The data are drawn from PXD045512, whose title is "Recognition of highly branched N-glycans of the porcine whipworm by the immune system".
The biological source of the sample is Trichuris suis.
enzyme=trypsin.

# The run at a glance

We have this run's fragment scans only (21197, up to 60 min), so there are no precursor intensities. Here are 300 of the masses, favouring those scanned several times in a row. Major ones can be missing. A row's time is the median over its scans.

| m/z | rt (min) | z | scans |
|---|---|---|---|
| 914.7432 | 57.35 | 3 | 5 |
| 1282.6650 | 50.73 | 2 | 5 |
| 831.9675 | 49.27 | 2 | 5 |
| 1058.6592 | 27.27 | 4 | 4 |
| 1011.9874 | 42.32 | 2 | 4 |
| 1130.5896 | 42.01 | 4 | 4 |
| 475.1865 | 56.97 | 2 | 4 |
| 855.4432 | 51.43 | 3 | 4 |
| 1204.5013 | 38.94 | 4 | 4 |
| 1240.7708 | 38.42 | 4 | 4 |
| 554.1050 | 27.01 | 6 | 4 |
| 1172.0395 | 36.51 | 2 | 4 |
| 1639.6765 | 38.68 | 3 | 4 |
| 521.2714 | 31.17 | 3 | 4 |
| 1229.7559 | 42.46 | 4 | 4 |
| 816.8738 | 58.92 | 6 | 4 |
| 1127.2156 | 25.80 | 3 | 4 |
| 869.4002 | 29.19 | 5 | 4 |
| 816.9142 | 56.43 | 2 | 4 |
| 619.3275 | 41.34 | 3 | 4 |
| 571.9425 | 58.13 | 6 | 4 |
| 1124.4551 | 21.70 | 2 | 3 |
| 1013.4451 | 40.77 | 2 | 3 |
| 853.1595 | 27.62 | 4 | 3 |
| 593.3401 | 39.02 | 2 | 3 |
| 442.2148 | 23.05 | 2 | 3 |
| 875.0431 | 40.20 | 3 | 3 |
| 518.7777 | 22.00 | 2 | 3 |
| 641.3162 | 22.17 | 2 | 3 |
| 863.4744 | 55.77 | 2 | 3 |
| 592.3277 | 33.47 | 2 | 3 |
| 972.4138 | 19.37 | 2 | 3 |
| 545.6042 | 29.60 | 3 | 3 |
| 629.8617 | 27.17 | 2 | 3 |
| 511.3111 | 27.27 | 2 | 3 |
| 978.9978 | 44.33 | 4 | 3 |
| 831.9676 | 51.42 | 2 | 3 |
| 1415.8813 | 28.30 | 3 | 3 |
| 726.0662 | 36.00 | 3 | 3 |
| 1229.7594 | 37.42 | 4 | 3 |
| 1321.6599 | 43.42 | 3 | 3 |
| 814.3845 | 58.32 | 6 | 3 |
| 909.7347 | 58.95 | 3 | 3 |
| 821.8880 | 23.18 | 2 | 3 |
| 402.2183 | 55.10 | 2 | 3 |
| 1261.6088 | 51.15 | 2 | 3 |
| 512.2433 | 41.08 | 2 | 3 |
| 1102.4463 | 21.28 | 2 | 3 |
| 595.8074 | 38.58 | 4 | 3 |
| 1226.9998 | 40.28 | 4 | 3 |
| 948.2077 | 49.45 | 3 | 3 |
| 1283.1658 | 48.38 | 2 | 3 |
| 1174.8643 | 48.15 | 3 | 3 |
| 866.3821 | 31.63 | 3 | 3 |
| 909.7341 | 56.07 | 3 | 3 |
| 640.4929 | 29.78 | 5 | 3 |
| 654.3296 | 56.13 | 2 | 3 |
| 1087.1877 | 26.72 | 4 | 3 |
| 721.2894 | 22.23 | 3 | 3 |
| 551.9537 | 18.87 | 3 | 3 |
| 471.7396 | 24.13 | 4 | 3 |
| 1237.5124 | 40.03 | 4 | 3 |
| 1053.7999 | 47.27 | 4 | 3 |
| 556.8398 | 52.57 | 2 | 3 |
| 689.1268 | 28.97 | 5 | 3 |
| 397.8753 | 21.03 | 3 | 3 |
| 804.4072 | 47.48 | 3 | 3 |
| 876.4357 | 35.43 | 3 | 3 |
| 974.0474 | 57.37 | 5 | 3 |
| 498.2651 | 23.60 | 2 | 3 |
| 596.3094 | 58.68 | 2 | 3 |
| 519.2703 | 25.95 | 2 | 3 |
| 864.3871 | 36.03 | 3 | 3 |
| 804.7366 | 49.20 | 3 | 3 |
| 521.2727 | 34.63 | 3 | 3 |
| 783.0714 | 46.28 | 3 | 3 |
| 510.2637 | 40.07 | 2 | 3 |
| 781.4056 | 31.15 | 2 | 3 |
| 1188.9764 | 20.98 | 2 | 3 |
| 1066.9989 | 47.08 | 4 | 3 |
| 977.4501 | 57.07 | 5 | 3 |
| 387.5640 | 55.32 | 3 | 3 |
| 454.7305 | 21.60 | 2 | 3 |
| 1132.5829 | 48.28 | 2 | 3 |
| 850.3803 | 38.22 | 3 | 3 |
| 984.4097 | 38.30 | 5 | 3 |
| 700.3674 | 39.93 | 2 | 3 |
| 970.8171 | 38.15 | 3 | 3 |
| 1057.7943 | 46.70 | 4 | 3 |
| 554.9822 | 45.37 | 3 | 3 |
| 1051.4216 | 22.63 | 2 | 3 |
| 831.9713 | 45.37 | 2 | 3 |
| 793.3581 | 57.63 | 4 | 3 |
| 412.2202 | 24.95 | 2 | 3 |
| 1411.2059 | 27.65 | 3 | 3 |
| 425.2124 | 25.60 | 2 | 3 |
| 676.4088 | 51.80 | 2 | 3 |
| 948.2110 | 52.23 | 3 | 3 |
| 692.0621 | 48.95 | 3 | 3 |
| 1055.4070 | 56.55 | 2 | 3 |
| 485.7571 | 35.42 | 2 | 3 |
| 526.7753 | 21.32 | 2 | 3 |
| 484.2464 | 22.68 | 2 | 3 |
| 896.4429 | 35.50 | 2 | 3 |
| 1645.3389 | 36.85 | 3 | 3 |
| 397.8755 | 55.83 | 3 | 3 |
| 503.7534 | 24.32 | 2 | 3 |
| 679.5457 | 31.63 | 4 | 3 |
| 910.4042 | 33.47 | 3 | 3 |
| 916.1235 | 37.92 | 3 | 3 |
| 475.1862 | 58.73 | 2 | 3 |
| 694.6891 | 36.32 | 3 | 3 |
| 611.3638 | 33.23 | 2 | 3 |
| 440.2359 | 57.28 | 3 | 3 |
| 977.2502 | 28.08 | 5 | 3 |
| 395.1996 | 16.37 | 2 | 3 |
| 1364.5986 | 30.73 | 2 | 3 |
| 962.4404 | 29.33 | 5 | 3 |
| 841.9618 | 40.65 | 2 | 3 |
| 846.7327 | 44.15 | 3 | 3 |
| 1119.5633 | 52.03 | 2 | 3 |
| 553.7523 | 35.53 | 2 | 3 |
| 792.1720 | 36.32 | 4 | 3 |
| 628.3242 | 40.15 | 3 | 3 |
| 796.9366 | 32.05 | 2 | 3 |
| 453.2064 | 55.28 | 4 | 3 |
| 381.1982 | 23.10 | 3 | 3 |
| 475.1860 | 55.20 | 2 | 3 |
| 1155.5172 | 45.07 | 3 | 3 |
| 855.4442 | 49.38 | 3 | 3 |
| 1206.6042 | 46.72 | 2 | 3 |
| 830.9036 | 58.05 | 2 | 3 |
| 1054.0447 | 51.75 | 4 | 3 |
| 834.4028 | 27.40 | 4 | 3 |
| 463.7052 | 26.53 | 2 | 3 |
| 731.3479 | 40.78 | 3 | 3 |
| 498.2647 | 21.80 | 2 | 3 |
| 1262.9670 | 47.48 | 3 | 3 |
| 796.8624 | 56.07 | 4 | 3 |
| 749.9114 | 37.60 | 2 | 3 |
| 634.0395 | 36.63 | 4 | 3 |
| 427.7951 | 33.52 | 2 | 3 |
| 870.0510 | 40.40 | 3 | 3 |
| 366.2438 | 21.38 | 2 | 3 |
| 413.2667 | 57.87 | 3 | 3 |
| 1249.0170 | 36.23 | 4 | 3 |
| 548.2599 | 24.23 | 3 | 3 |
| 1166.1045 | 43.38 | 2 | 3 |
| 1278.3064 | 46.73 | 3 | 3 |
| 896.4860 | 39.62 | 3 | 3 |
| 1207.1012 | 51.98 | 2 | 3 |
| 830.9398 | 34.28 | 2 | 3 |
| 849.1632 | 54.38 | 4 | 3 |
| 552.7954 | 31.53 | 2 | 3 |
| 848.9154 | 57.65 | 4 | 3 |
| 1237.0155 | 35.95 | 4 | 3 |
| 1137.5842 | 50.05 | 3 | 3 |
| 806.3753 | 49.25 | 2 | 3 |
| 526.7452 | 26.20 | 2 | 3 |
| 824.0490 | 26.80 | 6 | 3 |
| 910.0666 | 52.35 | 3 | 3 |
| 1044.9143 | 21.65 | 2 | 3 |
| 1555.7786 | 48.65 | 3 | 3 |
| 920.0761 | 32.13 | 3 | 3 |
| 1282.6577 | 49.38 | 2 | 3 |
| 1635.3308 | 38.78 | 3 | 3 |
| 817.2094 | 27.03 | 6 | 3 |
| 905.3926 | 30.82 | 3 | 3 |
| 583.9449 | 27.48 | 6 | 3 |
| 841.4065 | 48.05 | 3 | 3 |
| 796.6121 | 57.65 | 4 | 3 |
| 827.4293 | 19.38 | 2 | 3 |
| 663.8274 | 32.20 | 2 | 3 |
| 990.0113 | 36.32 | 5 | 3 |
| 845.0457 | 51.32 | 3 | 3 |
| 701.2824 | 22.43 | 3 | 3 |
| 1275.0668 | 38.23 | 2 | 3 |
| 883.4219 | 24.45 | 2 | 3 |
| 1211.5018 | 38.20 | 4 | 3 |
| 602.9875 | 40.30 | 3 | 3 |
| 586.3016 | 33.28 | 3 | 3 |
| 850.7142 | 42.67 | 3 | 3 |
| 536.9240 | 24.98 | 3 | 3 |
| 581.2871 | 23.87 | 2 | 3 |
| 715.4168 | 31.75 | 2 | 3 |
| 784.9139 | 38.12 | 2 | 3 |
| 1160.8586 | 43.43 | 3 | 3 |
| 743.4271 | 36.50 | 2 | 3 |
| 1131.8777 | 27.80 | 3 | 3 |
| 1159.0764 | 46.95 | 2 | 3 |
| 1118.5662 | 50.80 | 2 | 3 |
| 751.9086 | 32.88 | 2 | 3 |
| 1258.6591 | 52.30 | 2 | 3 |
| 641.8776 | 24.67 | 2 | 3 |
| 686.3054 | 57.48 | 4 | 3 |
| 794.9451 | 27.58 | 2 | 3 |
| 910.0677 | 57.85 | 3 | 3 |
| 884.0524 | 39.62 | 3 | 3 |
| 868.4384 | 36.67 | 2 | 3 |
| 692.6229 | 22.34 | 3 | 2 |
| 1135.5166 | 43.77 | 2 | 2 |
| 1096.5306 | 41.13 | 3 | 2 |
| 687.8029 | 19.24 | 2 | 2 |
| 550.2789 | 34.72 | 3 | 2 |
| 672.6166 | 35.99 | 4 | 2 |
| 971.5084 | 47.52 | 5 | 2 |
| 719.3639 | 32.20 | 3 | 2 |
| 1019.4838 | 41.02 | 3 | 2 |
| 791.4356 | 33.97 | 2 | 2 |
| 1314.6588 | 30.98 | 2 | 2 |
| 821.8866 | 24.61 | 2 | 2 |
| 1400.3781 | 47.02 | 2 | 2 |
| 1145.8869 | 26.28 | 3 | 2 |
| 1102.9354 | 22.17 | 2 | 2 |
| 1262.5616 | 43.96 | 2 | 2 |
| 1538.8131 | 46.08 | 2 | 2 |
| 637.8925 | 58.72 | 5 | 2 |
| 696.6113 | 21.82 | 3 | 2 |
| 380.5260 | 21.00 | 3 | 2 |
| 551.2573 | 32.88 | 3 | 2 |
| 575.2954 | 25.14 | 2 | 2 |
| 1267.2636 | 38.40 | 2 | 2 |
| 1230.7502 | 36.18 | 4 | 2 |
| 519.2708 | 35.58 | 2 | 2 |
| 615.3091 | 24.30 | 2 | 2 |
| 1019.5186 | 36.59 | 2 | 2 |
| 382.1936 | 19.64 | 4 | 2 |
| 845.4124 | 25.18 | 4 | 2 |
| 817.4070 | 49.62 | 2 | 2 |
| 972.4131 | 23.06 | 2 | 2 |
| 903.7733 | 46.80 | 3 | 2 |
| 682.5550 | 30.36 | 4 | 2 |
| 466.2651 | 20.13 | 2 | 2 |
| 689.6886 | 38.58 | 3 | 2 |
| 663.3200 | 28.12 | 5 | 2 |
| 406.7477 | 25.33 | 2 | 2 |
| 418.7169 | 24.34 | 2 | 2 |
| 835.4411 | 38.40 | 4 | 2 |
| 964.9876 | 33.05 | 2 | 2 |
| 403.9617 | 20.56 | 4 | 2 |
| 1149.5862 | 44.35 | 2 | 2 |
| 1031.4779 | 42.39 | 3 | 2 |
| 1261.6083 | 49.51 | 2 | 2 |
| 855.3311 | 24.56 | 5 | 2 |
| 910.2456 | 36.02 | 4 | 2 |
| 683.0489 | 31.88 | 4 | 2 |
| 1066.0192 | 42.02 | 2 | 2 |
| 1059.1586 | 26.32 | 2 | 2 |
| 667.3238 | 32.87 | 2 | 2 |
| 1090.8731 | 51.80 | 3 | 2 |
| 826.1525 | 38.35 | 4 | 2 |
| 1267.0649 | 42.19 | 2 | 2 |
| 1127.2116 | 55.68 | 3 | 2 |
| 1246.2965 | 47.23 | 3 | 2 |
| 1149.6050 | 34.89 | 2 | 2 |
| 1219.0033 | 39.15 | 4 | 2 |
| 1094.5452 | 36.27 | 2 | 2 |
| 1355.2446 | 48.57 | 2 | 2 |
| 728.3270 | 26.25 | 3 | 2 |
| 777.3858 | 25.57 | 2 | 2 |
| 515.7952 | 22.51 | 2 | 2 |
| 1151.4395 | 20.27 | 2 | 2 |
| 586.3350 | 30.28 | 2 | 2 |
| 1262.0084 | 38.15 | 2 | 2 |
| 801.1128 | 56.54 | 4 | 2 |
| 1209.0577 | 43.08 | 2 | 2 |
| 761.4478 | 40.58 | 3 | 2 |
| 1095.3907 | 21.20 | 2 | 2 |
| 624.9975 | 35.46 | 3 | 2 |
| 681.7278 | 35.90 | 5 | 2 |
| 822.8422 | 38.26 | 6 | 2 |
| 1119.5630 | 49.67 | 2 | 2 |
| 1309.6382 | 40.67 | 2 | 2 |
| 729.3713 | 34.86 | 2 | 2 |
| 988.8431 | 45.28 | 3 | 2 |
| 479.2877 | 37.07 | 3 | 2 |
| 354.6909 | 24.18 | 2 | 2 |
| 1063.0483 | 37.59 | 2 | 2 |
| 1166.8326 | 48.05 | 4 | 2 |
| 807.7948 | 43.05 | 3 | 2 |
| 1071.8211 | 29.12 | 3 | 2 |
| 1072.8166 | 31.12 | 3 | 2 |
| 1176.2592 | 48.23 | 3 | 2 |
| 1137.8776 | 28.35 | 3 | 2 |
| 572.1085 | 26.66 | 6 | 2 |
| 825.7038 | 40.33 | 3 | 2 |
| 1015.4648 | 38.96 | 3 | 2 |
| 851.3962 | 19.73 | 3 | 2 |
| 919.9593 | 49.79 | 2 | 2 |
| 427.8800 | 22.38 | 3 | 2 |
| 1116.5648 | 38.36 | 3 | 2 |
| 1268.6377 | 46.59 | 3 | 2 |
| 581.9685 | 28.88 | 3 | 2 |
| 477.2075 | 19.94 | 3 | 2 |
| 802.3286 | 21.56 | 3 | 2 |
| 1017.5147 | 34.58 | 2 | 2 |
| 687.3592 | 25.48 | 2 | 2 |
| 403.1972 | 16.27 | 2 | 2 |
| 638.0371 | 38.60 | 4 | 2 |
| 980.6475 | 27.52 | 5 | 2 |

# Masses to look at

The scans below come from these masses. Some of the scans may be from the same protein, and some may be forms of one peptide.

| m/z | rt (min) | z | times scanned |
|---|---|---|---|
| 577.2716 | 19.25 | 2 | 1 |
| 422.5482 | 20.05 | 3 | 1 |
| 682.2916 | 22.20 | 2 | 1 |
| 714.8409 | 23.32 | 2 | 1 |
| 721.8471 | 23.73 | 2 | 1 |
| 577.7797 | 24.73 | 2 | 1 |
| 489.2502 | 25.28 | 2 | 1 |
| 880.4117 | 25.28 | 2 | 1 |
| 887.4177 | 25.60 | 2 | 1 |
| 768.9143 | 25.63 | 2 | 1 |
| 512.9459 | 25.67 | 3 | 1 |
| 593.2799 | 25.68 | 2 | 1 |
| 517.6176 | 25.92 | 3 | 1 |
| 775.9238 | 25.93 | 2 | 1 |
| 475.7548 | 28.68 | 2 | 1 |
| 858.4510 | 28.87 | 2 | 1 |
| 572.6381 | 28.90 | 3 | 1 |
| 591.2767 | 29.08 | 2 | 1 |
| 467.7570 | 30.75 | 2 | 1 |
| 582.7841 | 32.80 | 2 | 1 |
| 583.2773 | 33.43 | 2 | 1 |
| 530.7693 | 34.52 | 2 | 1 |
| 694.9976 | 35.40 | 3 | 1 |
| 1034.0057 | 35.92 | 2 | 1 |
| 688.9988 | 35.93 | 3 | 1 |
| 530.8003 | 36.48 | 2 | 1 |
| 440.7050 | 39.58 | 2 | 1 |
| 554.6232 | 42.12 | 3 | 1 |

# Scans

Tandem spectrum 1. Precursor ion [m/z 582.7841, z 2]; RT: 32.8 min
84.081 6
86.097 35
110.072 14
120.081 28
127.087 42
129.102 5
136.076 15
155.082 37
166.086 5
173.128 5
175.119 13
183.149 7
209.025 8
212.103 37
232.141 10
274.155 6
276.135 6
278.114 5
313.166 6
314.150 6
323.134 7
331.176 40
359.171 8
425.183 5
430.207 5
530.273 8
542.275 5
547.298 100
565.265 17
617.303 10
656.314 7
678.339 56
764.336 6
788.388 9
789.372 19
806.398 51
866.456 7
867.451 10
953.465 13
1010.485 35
Candidate: GPGFQMPFAGR (99%)
Peak assignments: {"120.081": "Imm-F", "127.087": "a2", "155.082": "b2", "175.119": "y1", "212.103": "b3", "232.141": "y2", "274.155": "y5++", "276.135": "internal-FQ", "331.176": "a4", "359.171": "b4", "430.207": "internal-PGFQ", "530.273": "y5-NH3", "547.298": "y5", "678.339": "y6", "789.372": "y7-NH3", "806.398": "y7", "953.465": "y8", "1010.485": "y9"}

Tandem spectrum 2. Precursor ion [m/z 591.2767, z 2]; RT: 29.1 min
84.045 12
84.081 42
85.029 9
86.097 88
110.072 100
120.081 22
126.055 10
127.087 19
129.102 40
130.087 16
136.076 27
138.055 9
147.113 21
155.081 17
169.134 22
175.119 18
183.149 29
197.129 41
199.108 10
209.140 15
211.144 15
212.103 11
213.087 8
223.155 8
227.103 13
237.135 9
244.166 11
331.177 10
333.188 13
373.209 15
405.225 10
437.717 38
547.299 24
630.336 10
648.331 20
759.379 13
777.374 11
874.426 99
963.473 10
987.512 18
Candidate: GPGFQ(+0.98)M(+15.99)PFAGR (20%) or GPGFQM(+15.99)PFAGR with an M+1 precursor (15%) or another sequence or form (65%)
Peak assignments for the leading candidate: {"120.081": "Imm-F", "127.087": "a2", "155.081": "b2", "175.119": "y1", "212.103": "b3", "547.299": "y5", "630.336": "y6-CH4SO", "759.379": "y7-CH4SO", "963.473": "y9-CH4SO"}

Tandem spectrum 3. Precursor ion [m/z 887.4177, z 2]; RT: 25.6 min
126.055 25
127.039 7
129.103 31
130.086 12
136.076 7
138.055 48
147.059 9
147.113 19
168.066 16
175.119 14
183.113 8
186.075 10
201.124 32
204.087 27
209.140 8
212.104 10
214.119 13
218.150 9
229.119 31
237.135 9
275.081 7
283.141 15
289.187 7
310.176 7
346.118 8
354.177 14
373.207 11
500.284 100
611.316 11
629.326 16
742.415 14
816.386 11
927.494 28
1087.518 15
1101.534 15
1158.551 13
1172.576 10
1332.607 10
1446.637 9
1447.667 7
Candidate: EVVNC(+57.02)AC(+71.04)GQLEPNAAK (90%)
Peak assignments: {"129.103": "y1-H2O", "130.086": "y1-NH3", "147.113": "y1", "201.124": "a2", "212.104": "internal-PN", "214.119": "internal-VN", "218.150": "y2", "229.119": "b2", "275.081": "internal-NC(+57.02)", "283.141": "internal-PNA", "289.187": "y3", "310.176": "b3-H2O", "346.118": "internal-NC(+57.02)A", "354.177": "internal-PNAA", "500.284": "y5", "611.316": "y6-H2O", "629.326": "y6", "742.415": "y7", "927.494": "y9", "1101.534": "y10", "1172.576": "y11", "1332.607": "y12", "1446.637": "y13"}

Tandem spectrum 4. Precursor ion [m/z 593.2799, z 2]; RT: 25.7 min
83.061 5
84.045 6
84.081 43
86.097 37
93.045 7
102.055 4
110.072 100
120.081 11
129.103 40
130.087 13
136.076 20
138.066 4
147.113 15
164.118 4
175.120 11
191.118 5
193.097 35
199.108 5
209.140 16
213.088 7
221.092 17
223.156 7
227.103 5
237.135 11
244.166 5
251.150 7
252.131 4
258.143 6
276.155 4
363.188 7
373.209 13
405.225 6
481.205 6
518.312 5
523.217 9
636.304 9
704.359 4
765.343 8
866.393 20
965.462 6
Candidate: GYVTELC(+57.02)SEK (90%)
Peak assignments: {"84.045": "Imm-E-H2O", "84.081": "Imm-K-NH3", "86.097": "Imm-L/I", "102.055": "Imm-E", "129.103": "y1-H2O", "130.087": "y1-NH3", "136.076": "Imm-Y", "147.113": "y1", "193.097": "a2", "221.092": "b2", "258.143": "y2-H2O", "276.155": "y2", "363.188": "y3", "523.217": "y4", "636.304": "y5", "765.343": "y6", "866.393": "y7", "965.462": "y8"}

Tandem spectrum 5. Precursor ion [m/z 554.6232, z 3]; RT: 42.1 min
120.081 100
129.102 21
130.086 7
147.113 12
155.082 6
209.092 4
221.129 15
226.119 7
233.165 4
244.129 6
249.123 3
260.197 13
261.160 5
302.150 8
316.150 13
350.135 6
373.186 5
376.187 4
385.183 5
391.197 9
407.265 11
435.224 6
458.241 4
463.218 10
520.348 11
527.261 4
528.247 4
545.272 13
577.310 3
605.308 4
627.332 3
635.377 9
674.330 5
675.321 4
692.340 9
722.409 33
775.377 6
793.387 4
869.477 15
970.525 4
Candidate: DKFPGFTFSDLFLK (99%)
Peak assignments: {"120.081": "Imm-F", "129.102": "y1-H2O", "130.086": "y1-NH3", "147.113": "y1", "155.082": "internal-PG", "221.129": "internal-FT-CO", "226.119": "b2-H2O", "233.165": "internal-LF-CO", "244.129": "b2", "249.123": "internal-FT", "260.197": "y2", "261.160": "internal-LF", "302.150": "internal-FPG", "316.150": "internal-SDL", "350.135": "internal-FSD", "373.186": "b3-H2O", "376.187": "internal-DLF", "391.197": "b3", "407.265": "y3", "463.218": "internal-FSDL", "520.348": "y4", "527.261": "b5-H2O", "528.247": "b5-NH3", "545.272": "b5", "627.332": "y11-H2O++", "635.377": "y5", "674.330": "b6-H2O", "692.340": "b6", "722.409": "y6", "775.377": "b7-H2O", "793.387": "b7", "869.477": "y7", "970.525": "y8"}

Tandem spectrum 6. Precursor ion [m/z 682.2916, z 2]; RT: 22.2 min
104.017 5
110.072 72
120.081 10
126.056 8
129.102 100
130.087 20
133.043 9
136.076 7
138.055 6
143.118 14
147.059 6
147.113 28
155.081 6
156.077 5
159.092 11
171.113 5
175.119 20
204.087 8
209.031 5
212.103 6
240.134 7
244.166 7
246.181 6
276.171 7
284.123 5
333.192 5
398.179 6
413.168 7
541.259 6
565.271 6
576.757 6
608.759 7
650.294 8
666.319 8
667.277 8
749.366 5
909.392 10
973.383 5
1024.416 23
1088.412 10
Candidate: FKDC(+57.02)M(+15.99)TGAFDR (99%)
Peak assignments: {"120.081": "Imm-F", "133.043": "Imm-C(cam)", "175.119": "y1", "276.171": "b2", "398.179": "y7-H2O++", "565.271": "y5", "576.757": "y10-CH4SO++", "608.759": "y10++", "650.294": "prec-CH4SO++", "666.319": "y6", "909.392": "y8-CH4SO", "973.383": "y8", "1024.416": "y9-CH4SO", "1088.412": "y9"}

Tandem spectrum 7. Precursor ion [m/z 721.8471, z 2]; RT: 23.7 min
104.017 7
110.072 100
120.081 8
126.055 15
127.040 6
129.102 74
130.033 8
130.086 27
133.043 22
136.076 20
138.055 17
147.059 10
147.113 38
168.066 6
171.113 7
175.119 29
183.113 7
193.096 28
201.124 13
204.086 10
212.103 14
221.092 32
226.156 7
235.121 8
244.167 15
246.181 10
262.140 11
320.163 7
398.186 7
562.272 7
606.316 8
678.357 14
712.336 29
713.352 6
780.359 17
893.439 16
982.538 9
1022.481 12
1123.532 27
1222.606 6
Relative to scan 4, the neutral mass is about 257.13 Da heavier. The peaks in common include scan 4's b2 and y1. Shifted by that mass: that scan's y4 to 780.359 (y6 here), y5 to 893.439 (y7 here), y6 to 1022.481 (y8 here), y7 to 1123.532 (y9 here), y8 to 1222.606 (y10 here).
Candidate: GYVTELC(+71.04)SEKDK (90%)
Peak assignments: {"129.102": "y1-H2O", "130.086": "y1-NH3", "136.076": "Imm-Y", "147.113": "y1", "193.096": "a2", "221.092": "b2", "262.140": "y2", "320.163": "b3", "562.272": "y9++", "606.316": "y5", "780.359": "y6", "893.439": "y7", "1022.481": "y8", "1123.532": "y9", "1222.606": "y10"}

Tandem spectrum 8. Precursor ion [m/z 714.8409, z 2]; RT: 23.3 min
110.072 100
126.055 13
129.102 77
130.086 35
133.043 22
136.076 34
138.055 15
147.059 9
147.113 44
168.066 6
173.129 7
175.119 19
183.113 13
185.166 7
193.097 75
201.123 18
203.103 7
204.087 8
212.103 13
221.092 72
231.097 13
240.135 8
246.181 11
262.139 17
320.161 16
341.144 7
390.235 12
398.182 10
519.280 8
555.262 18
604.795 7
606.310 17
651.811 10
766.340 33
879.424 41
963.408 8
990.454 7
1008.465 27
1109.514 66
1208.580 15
Against scan 7, this peptide measures about 14.01 Da lighter. The peaks in common include scan 7's b2, b3, y1, y2 and y5. Shifted by that mass, divided by the ion's charge: that scan's y6 to 766.340, y7 to 879.424, y8 to 1008.465, y9 to 1109.514, y9++ to 555.262.
Candidate: GYVTELC(+57.02)SEKDK (99%)
Peak assignments: {"129.102": "y1-H2O", "130.086": "y1-NH3", "133.043": "Imm-C(cam)", "136.076": "Imm-Y", "147.113": "y1", "173.129": "internal-VT-CO", "183.113": "internal-VT-H2O", "193.097": "a2", "201.123": "internal-VT", "203.103": "internal-TE-CO", "221.092": "b2", "231.097": "internal-TE", "262.139": "y2", "320.161": "b3", "390.235": "y3", "519.280": "y4", "555.262": "y9++", "604.795": "y10++", "606.310": "y5", "766.340": "y6", "879.424": "y7", "990.454": "y8-H2O", "1008.465": "y8", "1109.514": "y9", "1208.580": "y10"}

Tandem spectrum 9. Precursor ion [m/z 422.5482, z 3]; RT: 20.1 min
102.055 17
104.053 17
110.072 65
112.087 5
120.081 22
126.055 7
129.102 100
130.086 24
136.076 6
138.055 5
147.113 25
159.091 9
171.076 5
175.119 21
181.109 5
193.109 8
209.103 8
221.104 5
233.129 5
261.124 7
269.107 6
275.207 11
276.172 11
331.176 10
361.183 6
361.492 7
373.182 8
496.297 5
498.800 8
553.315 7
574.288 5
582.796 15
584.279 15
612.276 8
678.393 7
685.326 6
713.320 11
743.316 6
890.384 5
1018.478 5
Candidate: TDRPNEMFKK (99%)
Peak assignments: {"102.055": "Imm-E", "104.053": "Imm-M", "112.087": "Imm-R-NH3", "120.081": "Imm-F", "129.102": "y1-H2O", "130.086": "y1-NH3", "147.113": "y1", "275.207": "y2", "373.182": "b3", "553.315": "y4", "582.796": "y9++", "584.279": "b5", "685.326": "a6", "713.320": "b6"}

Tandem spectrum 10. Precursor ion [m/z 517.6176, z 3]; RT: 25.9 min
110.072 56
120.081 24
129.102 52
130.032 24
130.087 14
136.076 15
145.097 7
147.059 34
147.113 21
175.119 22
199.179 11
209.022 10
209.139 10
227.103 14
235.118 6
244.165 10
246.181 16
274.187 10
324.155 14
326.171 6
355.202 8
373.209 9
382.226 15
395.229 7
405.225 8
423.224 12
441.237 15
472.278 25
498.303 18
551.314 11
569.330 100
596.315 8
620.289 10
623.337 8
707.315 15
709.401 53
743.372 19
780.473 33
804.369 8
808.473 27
Candidate: ILRDPNVC(+71.04)PPEVK (90%)
Peak assignments: {"129.102": "y1-H2O", "130.087": "y1-NH3", "147.113": "y1", "199.179": "a2", "227.103": "internal-PE", "246.181": "y2", "324.155": "internal-PPE", "326.171": "internal-PEV", "355.202": "b6++", "423.224": "internal-PPEV", "472.278": "y4", "498.303": "b4", "551.314": "y5-H2O", "569.330": "y5", "709.401": "b6", "743.372": "y6", "780.473": "a7", "808.473": "b7"}

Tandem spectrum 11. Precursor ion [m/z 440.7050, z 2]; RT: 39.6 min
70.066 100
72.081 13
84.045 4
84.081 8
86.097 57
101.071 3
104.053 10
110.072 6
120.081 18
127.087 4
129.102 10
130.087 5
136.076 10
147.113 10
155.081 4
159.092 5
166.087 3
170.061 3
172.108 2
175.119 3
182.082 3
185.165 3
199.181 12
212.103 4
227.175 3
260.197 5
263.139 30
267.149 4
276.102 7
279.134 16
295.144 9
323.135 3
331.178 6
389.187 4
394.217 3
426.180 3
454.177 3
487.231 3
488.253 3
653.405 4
Compared with scan 1, the neutral mass is about 284.16 Da lighter. Shared peaks include that scan's b2 and b3. Moved by the same mass: scan 1's y5 to 263.139 (y2 here).
Candidate: GPGFQMPF (60%) or another sequence or form (40%)
Peak assignments: {"70.066": "Imm-P", "84.045": "Imm-Q-NH3", "101.071": "Imm-Q", "104.053": "Imm-M", "120.081": "Imm-F", "127.087": "a2", "155.081": "b2", "166.087": "y1", "212.103": "b3", "263.139": "y2", "487.231": "b5"}

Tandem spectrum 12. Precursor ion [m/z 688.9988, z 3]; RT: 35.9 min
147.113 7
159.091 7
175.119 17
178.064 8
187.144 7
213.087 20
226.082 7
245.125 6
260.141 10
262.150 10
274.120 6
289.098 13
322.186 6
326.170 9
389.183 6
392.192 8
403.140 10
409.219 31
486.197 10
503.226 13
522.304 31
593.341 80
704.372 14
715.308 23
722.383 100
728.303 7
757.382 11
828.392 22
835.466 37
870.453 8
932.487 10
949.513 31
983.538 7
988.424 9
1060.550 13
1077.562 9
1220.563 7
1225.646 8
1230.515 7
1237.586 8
Candidate: MKENPDIC(+57.02)QNLEALFSR (99%)
Peak assignments: {"175.119": "y1", "213.087": "internal-PD", "245.125": "y2-NH3", "260.141": "b2", "262.150": "y2", "274.120": "internal-IC(+57.02)", "289.098": "internal-C(+57.02)Q", "326.170": "internal-PDI", "389.183": "b3", "392.192": "y3-NH3", "403.140": "internal-C(+57.02)QN", "409.219": "y3", "486.197": "b4-NH3", "503.226": "b4", "522.304": "y4", "593.341": "y5", "704.372": "y6-H2O", "715.308": "b6", "722.383": "y6", "728.303": "internal-PDIC(+57.02)QN", "828.392": "b7", "835.466": "y7", "932.487": "y8-NH3", "949.513": "y8", "988.424": "b8", "1060.550": "y9-NH3", "1077.562": "y9", "1220.563": "y10-NH3", "1230.515": "b10", "1237.586": "y10"}

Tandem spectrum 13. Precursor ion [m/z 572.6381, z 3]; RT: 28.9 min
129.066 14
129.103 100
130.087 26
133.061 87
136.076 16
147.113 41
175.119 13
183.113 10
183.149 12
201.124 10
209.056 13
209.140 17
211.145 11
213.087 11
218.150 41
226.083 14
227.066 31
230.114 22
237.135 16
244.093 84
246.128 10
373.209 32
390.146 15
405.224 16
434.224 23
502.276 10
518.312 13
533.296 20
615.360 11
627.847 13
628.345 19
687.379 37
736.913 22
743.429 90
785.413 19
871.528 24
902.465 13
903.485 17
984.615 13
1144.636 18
Candidate: DQVTQC(+57.02)LKPIVSEAK (99%)
Peak assignments: {"129.103": "y1-H2O", "130.087": "y1-NH3", "147.113": "y1", "183.149": "internal-PI-CO", "201.124": "y2-NH3", "211.145": "internal-PI", "218.150": "y2", "226.083": "b2-H2O", "227.066": "b2-NH3", "230.114": "internal-TQ", "244.093": "b2", "390.146": "internal-TQC(+57.02)", "434.224": "y4", "533.296": "y5", "627.847": "y11-H2O++", "628.345": "y11-NH3++", "687.379": "y12++", "736.913": "y13++", "743.429": "y7", "785.413": "b14++", "871.528": "y8", "984.615": "y9", "1144.636": "y10"}

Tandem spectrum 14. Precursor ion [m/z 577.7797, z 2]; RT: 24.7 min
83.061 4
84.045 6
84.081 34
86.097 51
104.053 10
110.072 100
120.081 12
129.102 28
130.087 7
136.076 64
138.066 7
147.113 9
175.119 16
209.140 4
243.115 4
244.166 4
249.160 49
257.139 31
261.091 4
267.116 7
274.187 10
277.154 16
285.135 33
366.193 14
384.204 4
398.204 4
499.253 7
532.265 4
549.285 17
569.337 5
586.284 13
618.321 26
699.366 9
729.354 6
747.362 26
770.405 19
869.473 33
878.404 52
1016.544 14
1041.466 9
Candidate: DPNVC(+57.02)PPEVK (75%) or another sequence or form (25%)
Peak assignments: {"84.045": "Imm-E-H2O", "84.081": "Imm-K-NH3", "129.102": "y1-H2O", "130.087": "y1-NH3", "147.113": "y1", "569.337": "y5", "729.354": "y6"}

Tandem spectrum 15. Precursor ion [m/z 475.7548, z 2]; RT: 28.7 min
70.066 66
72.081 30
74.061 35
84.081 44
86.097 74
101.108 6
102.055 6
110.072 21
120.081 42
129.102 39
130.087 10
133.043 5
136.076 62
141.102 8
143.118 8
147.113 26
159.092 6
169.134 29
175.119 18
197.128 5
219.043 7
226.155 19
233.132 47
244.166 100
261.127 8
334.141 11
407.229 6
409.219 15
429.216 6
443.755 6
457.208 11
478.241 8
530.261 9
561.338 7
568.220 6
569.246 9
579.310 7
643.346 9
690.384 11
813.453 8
Candidate: M(+15.99)IEGFIPK (99%)
Peak assignments: {"70.066": "Imm-P", "84.081": "Imm-K-NH3", "86.097": "Imm-L/I", "101.108": "Imm-K", "102.055": "Imm-E", "120.081": "Imm-F", "129.102": "y1-H2O", "130.087": "y1-NH3", "147.113": "y1", "197.128": "b2-CH4SO", "226.155": "y2-H2O", "233.132": "a2", "244.166": "y2", "261.127": "b2", "334.141": "internal-EGF", "443.755": "prec-CH4SO++", "530.261": "b5-CH4SO", "561.338": "y5", "643.346": "b6-CH4SO", "690.384": "y6"}

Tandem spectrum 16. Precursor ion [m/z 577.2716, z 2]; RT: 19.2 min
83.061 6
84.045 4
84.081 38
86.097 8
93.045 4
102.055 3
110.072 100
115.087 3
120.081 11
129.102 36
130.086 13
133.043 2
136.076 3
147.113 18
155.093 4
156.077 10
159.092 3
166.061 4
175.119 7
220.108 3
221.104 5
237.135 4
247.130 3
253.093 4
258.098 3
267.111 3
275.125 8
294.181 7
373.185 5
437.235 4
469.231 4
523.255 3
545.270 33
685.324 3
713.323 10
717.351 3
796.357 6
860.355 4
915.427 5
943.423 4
Compared with scan 9, the neutral mass is about 112.09 Da lighter. The peaks in common include that scan's b3, b6 and y1.
Candidate: TDRPNEM(+15.99)FK (99%)
Peak assignments: {"84.045": "Imm-E-H2O", "84.081": "Imm-K-NH3", "102.055": "Imm-E", "120.081": "Imm-F", "129.102": "y1-H2O", "130.086": "y1-NH3", "147.113": "y1", "294.181": "y2", "373.185": "b3", "437.235": "y7-CH4SO++", "469.231": "y7++", "545.270": "prec-CH4SO++", "685.324": "a6", "713.323": "b6", "717.351": "y6-CH4SO", "796.357": "b7-CH4SO", "860.355": "b7", "943.423": "b8-CH4SO"}

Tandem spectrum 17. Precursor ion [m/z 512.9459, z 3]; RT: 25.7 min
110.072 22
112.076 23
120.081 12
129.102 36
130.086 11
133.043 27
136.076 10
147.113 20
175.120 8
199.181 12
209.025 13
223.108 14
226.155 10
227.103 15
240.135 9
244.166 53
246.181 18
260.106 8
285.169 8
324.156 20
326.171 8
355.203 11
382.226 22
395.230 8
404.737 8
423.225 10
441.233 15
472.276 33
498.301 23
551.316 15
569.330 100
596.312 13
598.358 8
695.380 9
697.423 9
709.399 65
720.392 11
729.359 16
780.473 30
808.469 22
Compared with scan 10, this peptide measures about 14.02 Da lighter. The peaks in common include that scan's b4, b6, b6++, b7, y1, y2, y4 and y5. Shifted by that mass: that scan's y6 to 729.359.
Candidate: ILRDPNVC(+57.02)PPEVK (99%)
Peak assignments: {"129.102": "y1-H2O", "130.086": "y1-NH3", "133.043": "Imm-C(cam)", "147.113": "y1", "199.181": "a2", "227.103": "internal-PE", "246.181": "y2", "260.106": "internal-VC(+57.02)", "285.169": "y5++", "324.156": "internal-PPE", "326.171": "internal-PEV", "355.203": "b6++", "404.737": "b7++", "423.225": "internal-PPEV", "472.276": "y4", "498.301": "b4", "551.316": "y5-H2O", "569.330": "y5", "709.399": "b6", "729.359": "y6", "780.473": "a7", "808.469": "b7"}

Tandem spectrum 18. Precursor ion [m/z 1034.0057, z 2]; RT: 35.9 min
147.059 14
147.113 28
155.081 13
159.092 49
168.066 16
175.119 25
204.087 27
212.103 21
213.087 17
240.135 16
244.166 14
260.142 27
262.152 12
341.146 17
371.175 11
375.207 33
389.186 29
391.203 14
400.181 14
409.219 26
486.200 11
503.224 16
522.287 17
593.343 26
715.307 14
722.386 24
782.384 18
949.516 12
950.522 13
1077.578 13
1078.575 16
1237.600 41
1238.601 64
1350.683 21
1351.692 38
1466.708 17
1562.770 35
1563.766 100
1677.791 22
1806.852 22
Candidate: MKENPDIC(+57.02)QNLEALFSR with an M+2 precursor (95%)
Peak assignments: {"175.119": "y1", "260.142": "b2", "262.152": "y2", "341.146": "internal-ENP", "371.175": "b3-H2O", "389.186": "b3", "391.203": "y3-H2O", "409.219": "y3", "486.200": "b4-NH3", "503.224": "b4", "593.343": "y5", "715.307": "b6", "722.386": "y6", "949.516": "y8", "950.522": "y8 isotope", "1077.578": "y9", "1078.575": "y9 isotope", "1237.600": "y10", "1238.601": "y10 isotope", "1350.683": "y11", "1351.692": "y11 isotope", "1562.770": "y13", "1563.766": "y13 isotope"}

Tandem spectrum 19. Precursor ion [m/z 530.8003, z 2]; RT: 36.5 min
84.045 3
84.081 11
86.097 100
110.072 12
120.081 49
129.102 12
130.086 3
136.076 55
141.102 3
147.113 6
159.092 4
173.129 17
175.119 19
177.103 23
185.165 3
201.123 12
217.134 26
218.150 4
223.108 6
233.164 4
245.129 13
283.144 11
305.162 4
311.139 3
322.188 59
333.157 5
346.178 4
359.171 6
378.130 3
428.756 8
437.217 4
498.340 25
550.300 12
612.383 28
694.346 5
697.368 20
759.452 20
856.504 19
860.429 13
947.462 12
Candidate: GFPFNPLLR (99%)
Peak assignments: {"86.097": "Imm-L/I", "120.081": "Imm-F", "175.119": "y1", "177.103": "a2", "217.134": "internal-FP-CO", "245.129": "internal-FP", "359.171": "internal-PFN", "428.756": "y7++", "498.340": "y4", "612.383": "y5", "759.452": "y6", "856.504": "y7"}

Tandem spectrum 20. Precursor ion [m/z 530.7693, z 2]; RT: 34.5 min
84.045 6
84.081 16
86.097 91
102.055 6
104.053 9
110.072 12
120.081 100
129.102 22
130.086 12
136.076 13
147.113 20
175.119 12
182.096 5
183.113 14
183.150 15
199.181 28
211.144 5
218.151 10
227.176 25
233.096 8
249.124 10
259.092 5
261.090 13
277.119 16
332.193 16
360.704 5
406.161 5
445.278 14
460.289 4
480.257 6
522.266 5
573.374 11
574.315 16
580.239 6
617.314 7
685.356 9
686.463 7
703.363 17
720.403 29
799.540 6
Candidate: (-17.03)-QVFEELGQK (99%)
Peak assignments: {"84.045": "a1", "84.081": "Imm-K-NH3", "86.097": "Imm-L/I", "102.055": "Imm-E", "120.081": "Imm-F", "129.102": "y1-H2O", "130.086": "y1-NH3", "147.113": "y1", "183.113": "a2", "249.124": "internal-FE-CO", "259.092": "internal-EE", "277.119": "internal-FE", "332.193": "y3", "406.161": "internal-FEE", "445.278": "y4", "574.315": "y5", "685.356": "y6-H2O", "703.363": "y6"}

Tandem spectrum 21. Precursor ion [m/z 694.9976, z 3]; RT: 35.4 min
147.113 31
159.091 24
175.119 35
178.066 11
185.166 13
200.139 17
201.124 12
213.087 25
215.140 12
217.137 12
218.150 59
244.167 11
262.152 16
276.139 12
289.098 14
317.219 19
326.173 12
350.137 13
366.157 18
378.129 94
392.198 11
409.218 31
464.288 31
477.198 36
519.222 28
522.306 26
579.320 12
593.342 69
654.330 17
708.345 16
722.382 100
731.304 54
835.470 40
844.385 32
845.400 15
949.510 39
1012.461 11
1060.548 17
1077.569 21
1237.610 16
Candidate: M(+15.99)KENPDIC(+57.02)QNLEALFSR with an M+2 precursor (99%)
Peak assignments: {"175.119": "y1", "213.087": "internal-PD", "262.152": "y2", "276.139": "b2", "289.098": "internal-C(+57.02)Q", "326.173": "internal-PDI", "366.157": "b6++", "392.198": "y3-NH3", "409.218": "y3", "519.222": "b4", "522.306": "y4", "593.342": "y5", "722.382": "y6", "731.304": "b6", "835.470": "y7", "844.385": "b7", "949.510": "y8", "1060.548": "y9-NH3", "1077.569": "y9", "1237.610": "y10"}

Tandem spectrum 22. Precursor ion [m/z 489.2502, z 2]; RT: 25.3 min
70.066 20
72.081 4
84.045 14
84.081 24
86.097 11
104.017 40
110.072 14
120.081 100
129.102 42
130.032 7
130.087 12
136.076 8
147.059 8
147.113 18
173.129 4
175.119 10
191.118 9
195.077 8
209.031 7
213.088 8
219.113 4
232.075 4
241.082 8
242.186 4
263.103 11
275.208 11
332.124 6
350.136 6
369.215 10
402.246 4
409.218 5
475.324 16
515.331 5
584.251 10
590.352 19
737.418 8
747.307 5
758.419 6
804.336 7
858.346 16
Candidate: (-17.03)-QEFDSLKK (99%)
Peak assignments: {"84.045": "a1", "84.081": "Imm-K-NH3", "86.097": "Imm-L/I", "120.081": "Imm-F", "129.102": "y1-H2O", "130.087": "y1-NH3", "147.113": "y1", "213.088": "a2", "241.082": "b2", "242.186": "internal-LK", "263.103": "internal-FD", "275.208": "y2", "332.124": "internal-FDS-H2O", "350.136": "internal-FDS", "369.215": "y6++", "475.324": "y4", "590.352": "y5", "737.418": "y6"}

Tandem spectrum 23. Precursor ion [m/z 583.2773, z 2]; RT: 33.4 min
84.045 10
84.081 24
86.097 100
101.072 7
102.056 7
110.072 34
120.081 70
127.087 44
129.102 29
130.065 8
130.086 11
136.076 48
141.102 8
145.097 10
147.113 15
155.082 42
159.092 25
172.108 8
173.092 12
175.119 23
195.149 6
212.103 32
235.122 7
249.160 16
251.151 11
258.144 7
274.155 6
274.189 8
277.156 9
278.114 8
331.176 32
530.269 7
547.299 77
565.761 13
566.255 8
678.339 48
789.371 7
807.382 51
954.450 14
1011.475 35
Compared with scan 1, the neutral mass is about 0.99 Da heavier. The peaks in common include that scan's b2, b3, y1, y5, y5++ and y6. Moved by the same mass: scan 1's y7 to 807.382, y8 to 954.450, y9 to 1011.475.
Candidate: GPGFQ(+0.98)MPFAGR (99%)
Peak assignments: {"120.081": "Imm-F", "127.087": "a2", "155.082": "b2", "175.119": "y1", "212.103": "b3", "274.155": "y5++", "530.269": "y5-NH3", "547.299": "y5", "678.339": "y6", "807.382": "y7", "954.450": "y8", "1011.475": "y9"}

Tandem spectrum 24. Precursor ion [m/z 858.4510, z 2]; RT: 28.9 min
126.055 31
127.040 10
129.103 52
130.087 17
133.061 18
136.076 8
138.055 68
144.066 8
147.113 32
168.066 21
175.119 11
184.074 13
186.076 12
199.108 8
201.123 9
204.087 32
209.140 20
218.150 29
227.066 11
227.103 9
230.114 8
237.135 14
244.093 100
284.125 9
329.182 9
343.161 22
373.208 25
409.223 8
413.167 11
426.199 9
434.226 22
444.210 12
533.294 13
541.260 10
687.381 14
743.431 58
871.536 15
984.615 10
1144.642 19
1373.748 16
The same neutral mass as scan 13, in a different charge state and at about the same time. The peaks in common include that scan's y1, y2, y4, y5, y7, y9, y10 and y12++.
Candidate: DQVTQC(+57.02)LKPIVSEAK (99%)
Peak assignments: {"129.103": "y1-H2O", "130.087": "y1-NH3", "147.113": "y1", "201.123": "y2-NH3", "218.150": "y2", "227.066": "b2-NH3", "230.114": "internal-TQ", "244.093": "b2", "329.182": "y3-H2O", "343.161": "b3", "426.199": "b4-H2O", "434.226": "y4", "444.210": "b4", "533.294": "y5", "687.381": "y12++", "743.431": "y7", "984.615": "y9", "1144.642": "y10", "1373.748": "y12"}

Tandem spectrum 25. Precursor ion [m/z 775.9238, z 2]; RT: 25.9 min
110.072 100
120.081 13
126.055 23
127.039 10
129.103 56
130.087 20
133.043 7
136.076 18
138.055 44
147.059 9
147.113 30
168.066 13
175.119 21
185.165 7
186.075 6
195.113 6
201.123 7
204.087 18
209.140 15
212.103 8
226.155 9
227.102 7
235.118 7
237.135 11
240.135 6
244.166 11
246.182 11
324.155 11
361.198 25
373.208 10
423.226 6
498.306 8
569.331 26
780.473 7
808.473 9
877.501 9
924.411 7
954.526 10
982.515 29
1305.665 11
Candidate: ILRDPNVC(+71.04)PPEVK (40%) or another sequence or form (60%)
Peak assignments: {"129.103": "y1-H2O", "130.087": "y1-NH3", "147.113": "y1", "246.182": "y2", "324.155": "internal-PPE", "423.226": "internal-PPEV", "498.306": "b4", "569.331": "y5", "780.473": "a7", "808.473": "b7", "954.526": "a8", "982.515": "b8", "1305.665": "b11"}

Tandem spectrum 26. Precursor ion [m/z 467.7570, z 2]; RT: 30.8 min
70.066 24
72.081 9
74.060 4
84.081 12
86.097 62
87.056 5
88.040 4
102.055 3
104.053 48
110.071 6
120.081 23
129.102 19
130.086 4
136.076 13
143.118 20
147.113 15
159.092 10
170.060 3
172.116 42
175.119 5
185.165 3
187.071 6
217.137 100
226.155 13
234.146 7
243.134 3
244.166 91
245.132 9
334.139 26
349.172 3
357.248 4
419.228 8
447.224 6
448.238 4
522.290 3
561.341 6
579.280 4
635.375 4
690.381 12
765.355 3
Compared with scan 15, this peptide measures about 16.00 Da lighter. The peaks in common include scan 15's y1, y2, y5 and y6. Shifted by that mass: that scan's b2 to 245.132.
Candidate: MIEGFIPK (98%)
Peak assignments: {"70.066": "Imm-P", "84.081": "Imm-K-NH3", "86.097": "Imm-L/I", "102.055": "Imm-E", "104.053": "Imm-M", "120.081": "Imm-F", "129.102": "y1-H2O", "130.086": "y1-NH3", "147.113": "y1", "187.071": "internal-EG", "217.137": "a2", "226.155": "y2-H2O", "243.134": "internal-IE", "244.166": "y2", "245.132": "b2", "334.139": "internal-EGF", "357.248": "y3", "447.224": "internal-IEGF", "561.341": "y5", "690.381": "y6"}
Another precursor seems to contribute: GIWMVDSK, 2+, precursor 468.24. Ions: y2 234.146, y3 349.172, y4 448.238, y5 579.280, y6 765.355

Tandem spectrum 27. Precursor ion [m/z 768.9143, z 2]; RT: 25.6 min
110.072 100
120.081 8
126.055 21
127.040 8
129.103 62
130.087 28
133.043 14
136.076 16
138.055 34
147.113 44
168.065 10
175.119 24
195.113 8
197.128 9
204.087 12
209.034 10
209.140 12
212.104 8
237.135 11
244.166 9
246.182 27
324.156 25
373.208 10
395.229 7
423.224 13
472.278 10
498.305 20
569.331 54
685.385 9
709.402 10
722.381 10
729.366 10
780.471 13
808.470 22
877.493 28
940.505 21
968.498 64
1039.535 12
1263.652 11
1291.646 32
The same neutral mass as scan 17, at another charge and at about the same time. The peaks in common include scan 17's b4, b6, b7, y1, y2, y4, y5 and y6.
Candidate: ILRDPNVC(+57.02)PPEVK (99%)
Peak assignments: {"129.103": "y1-H2O", "130.087": "y1-NH3", "133.043": "Imm-C(cam)", "147.113": "y1", "246.182": "y2", "324.156": "internal-PPE", "423.224": "internal-PPEV", "472.278": "y4", "498.305": "b4", "569.331": "y5", "709.402": "b6", "729.366": "y6", "780.471": "a7", "808.470": "b7", "940.505": "a8", "968.498": "b8", "1039.535": "y9", "1263.652": "a11", "1291.646": "b11"}

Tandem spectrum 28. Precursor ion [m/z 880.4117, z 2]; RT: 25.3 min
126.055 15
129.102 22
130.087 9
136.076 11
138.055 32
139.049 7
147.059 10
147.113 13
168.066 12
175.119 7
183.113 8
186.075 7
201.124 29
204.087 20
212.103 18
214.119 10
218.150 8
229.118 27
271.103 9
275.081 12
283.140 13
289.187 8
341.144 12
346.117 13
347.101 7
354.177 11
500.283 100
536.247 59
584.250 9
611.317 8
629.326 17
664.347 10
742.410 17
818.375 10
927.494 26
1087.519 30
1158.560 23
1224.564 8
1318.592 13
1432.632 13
Relative to scan 3, the neutral mass is about 14.01 Da lighter. Recurring here: that scan's b2, y1, y2, y3, y5, y6, y7 and y9. Shifted by that mass: that scan's y10 to 1087.519, y11 to 1158.560, y12 to 1318.592, y13 to 1432.632.
Candidate: EVVNC(+57.02)AC(+57.02)GQLEPNAAK (99%)
Peak assignments: {"129.102": "y1-H2O", "130.087": "y1-NH3", "147.113": "y1", "201.124": "a2", "212.103": "internal-PN", "214.119": "internal-VN", "218.150": "y2", "229.118": "b2", "275.081": "internal-NC(+57.02)", "283.140": "internal-PNA", "289.187": "y3", "341.144": "internal-EPN", "346.117": "internal-NC(+57.02)A", "354.177": "internal-PNAA", "500.283": "y5", "584.250": "b5-H2O", "611.317": "y6-H2O", "629.326": "y6", "742.410": "y7", "927.494": "y9", "1087.519": "y10", "1158.560": "y11", "1318.592": "y12", "1432.632": "y13"}

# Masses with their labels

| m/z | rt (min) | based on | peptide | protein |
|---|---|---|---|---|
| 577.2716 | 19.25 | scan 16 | TDRPNEM(+15.99)FK | Uncharacterized protein (A0A085M5M9) |
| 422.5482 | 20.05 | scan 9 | TDRPNEMFKK | Uncharacterized protein (A0A085M5M9) |
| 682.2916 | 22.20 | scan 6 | FKDC(+57.02)M(+15.99)TGAFDR | Uncharacterized protein (A0A085M5M9) |
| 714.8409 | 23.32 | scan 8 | GYVTELC(+57.02)SEKDK | Uncharacterized protein (A0A085M5M9) |
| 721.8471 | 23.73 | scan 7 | GYVTELC(+71.04)SEKDK | Uncharacterized protein (A0A085M5M9) |
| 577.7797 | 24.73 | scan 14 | DPNVC(+57.02)PPEVK (uncertain) | Uncharacterized protein (A0A085M5M9), if the peptide is right |
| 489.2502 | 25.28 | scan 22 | (-17.03)-QEFDSLKK | Uncharacterized protein (A0A085M5M9) |
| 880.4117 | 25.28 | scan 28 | EVVNC(+57.02)AC(+57.02)GQLEPNAAK | Uncharacterized protein (A0A085M5M9) |
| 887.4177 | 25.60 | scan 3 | EVVNC(+57.02)AC(+71.04)GQLEPNAAK | Uncharacterized protein (A0A085M5M9) |
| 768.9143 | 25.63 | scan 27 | ILRDPNVC(+57.02)PPEVK | Uncharacterized protein (A0A085M5M9) |
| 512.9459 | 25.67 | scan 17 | ILRDPNVC(+57.02)PPEVK | Uncharacterized protein (A0A085M5M9) |
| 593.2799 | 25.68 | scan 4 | GYVTELC(+57.02)SEK | Uncharacterized protein (A0A085M5M9) |
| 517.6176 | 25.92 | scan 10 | ILRDPNVC(+71.04)PPEVK | Uncharacterized protein (A0A085M5M9) |
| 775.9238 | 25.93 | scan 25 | ILRDPNVC(+71.04)PPEVK (only a guess) | Uncharacterized protein (A0A085M5M9), if the peptide is right |
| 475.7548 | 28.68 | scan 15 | M(+15.99)IEGFIPK | Uncharacterized protein (A0A085M5M9) |
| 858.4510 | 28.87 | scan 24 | DQVTQC(+57.02)LKPIVSEAK | Uncharacterized protein (A0A085M5M9) |
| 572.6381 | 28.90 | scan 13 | DQVTQC(+57.02)LKPIVSEAK | Uncharacterized protein (A0A085M5M9) |
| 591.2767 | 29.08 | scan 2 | GPGFQ(+0.98)M(+15.99)PFAGR (only a guess) | Uncharacterized protein (A0A085M5M9), if the peptide is right |
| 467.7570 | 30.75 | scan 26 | MIEGFIPK | Uncharacterized protein (A0A085M5M9) |
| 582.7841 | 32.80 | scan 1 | GPGFQMPFAGR | Uncharacterized protein (A0A085M5M9) |
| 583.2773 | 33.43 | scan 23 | GPGFQ(+0.98)MPFAGR | Uncharacterized protein (A0A085M5M9) |
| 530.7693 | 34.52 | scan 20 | (-17.03)-QVFEELGQK | Uncharacterized protein (A0A085M5M9) |
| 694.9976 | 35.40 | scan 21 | M(+15.99)KENPDIC(+57.02)QNLEALFSR with an M+2 precursor | Uncharacterized protein (A0A085M5M9) |
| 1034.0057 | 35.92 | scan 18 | MKENPDIC(+57.02)QNLEALFSR with an M+2 precursor | Uncharacterized protein (A0A085M5M9) |
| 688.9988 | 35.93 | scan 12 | MKENPDIC(+57.02)QNLEALFSR | Uncharacterized protein (A0A085M5M9) |
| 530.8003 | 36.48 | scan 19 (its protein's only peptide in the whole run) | GFPFNPLLR | arginine kinase (A0A085MEI8) (rests on one peptide) |
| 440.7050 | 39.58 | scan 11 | GPGFQMPF (uncertain) | Uncharacterized protein (A0A085M5M9), if the peptide is right |
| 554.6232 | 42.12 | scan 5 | DKFPGFTFSDLFLK | Uncharacterized protein (A0A085M5M9) |

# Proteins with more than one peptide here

- Scans 1, 3, 4, 5, 6, 7, 8, 9, 10, 12, 13, 15, 16, 17, 18, 20, 21, 22, 23, 24, 26, 27 and 28: 14 peptides of Uncharacterized protein (M513_06559, A0A085M5M9). These scans cover residues 305-315, 360-368, 375-388, 397-407, 415-442, 447-458, 469-492, 504-521 and 526-542 of its 556 residues. Scans 2, 11, 14 and 25 may belong here too.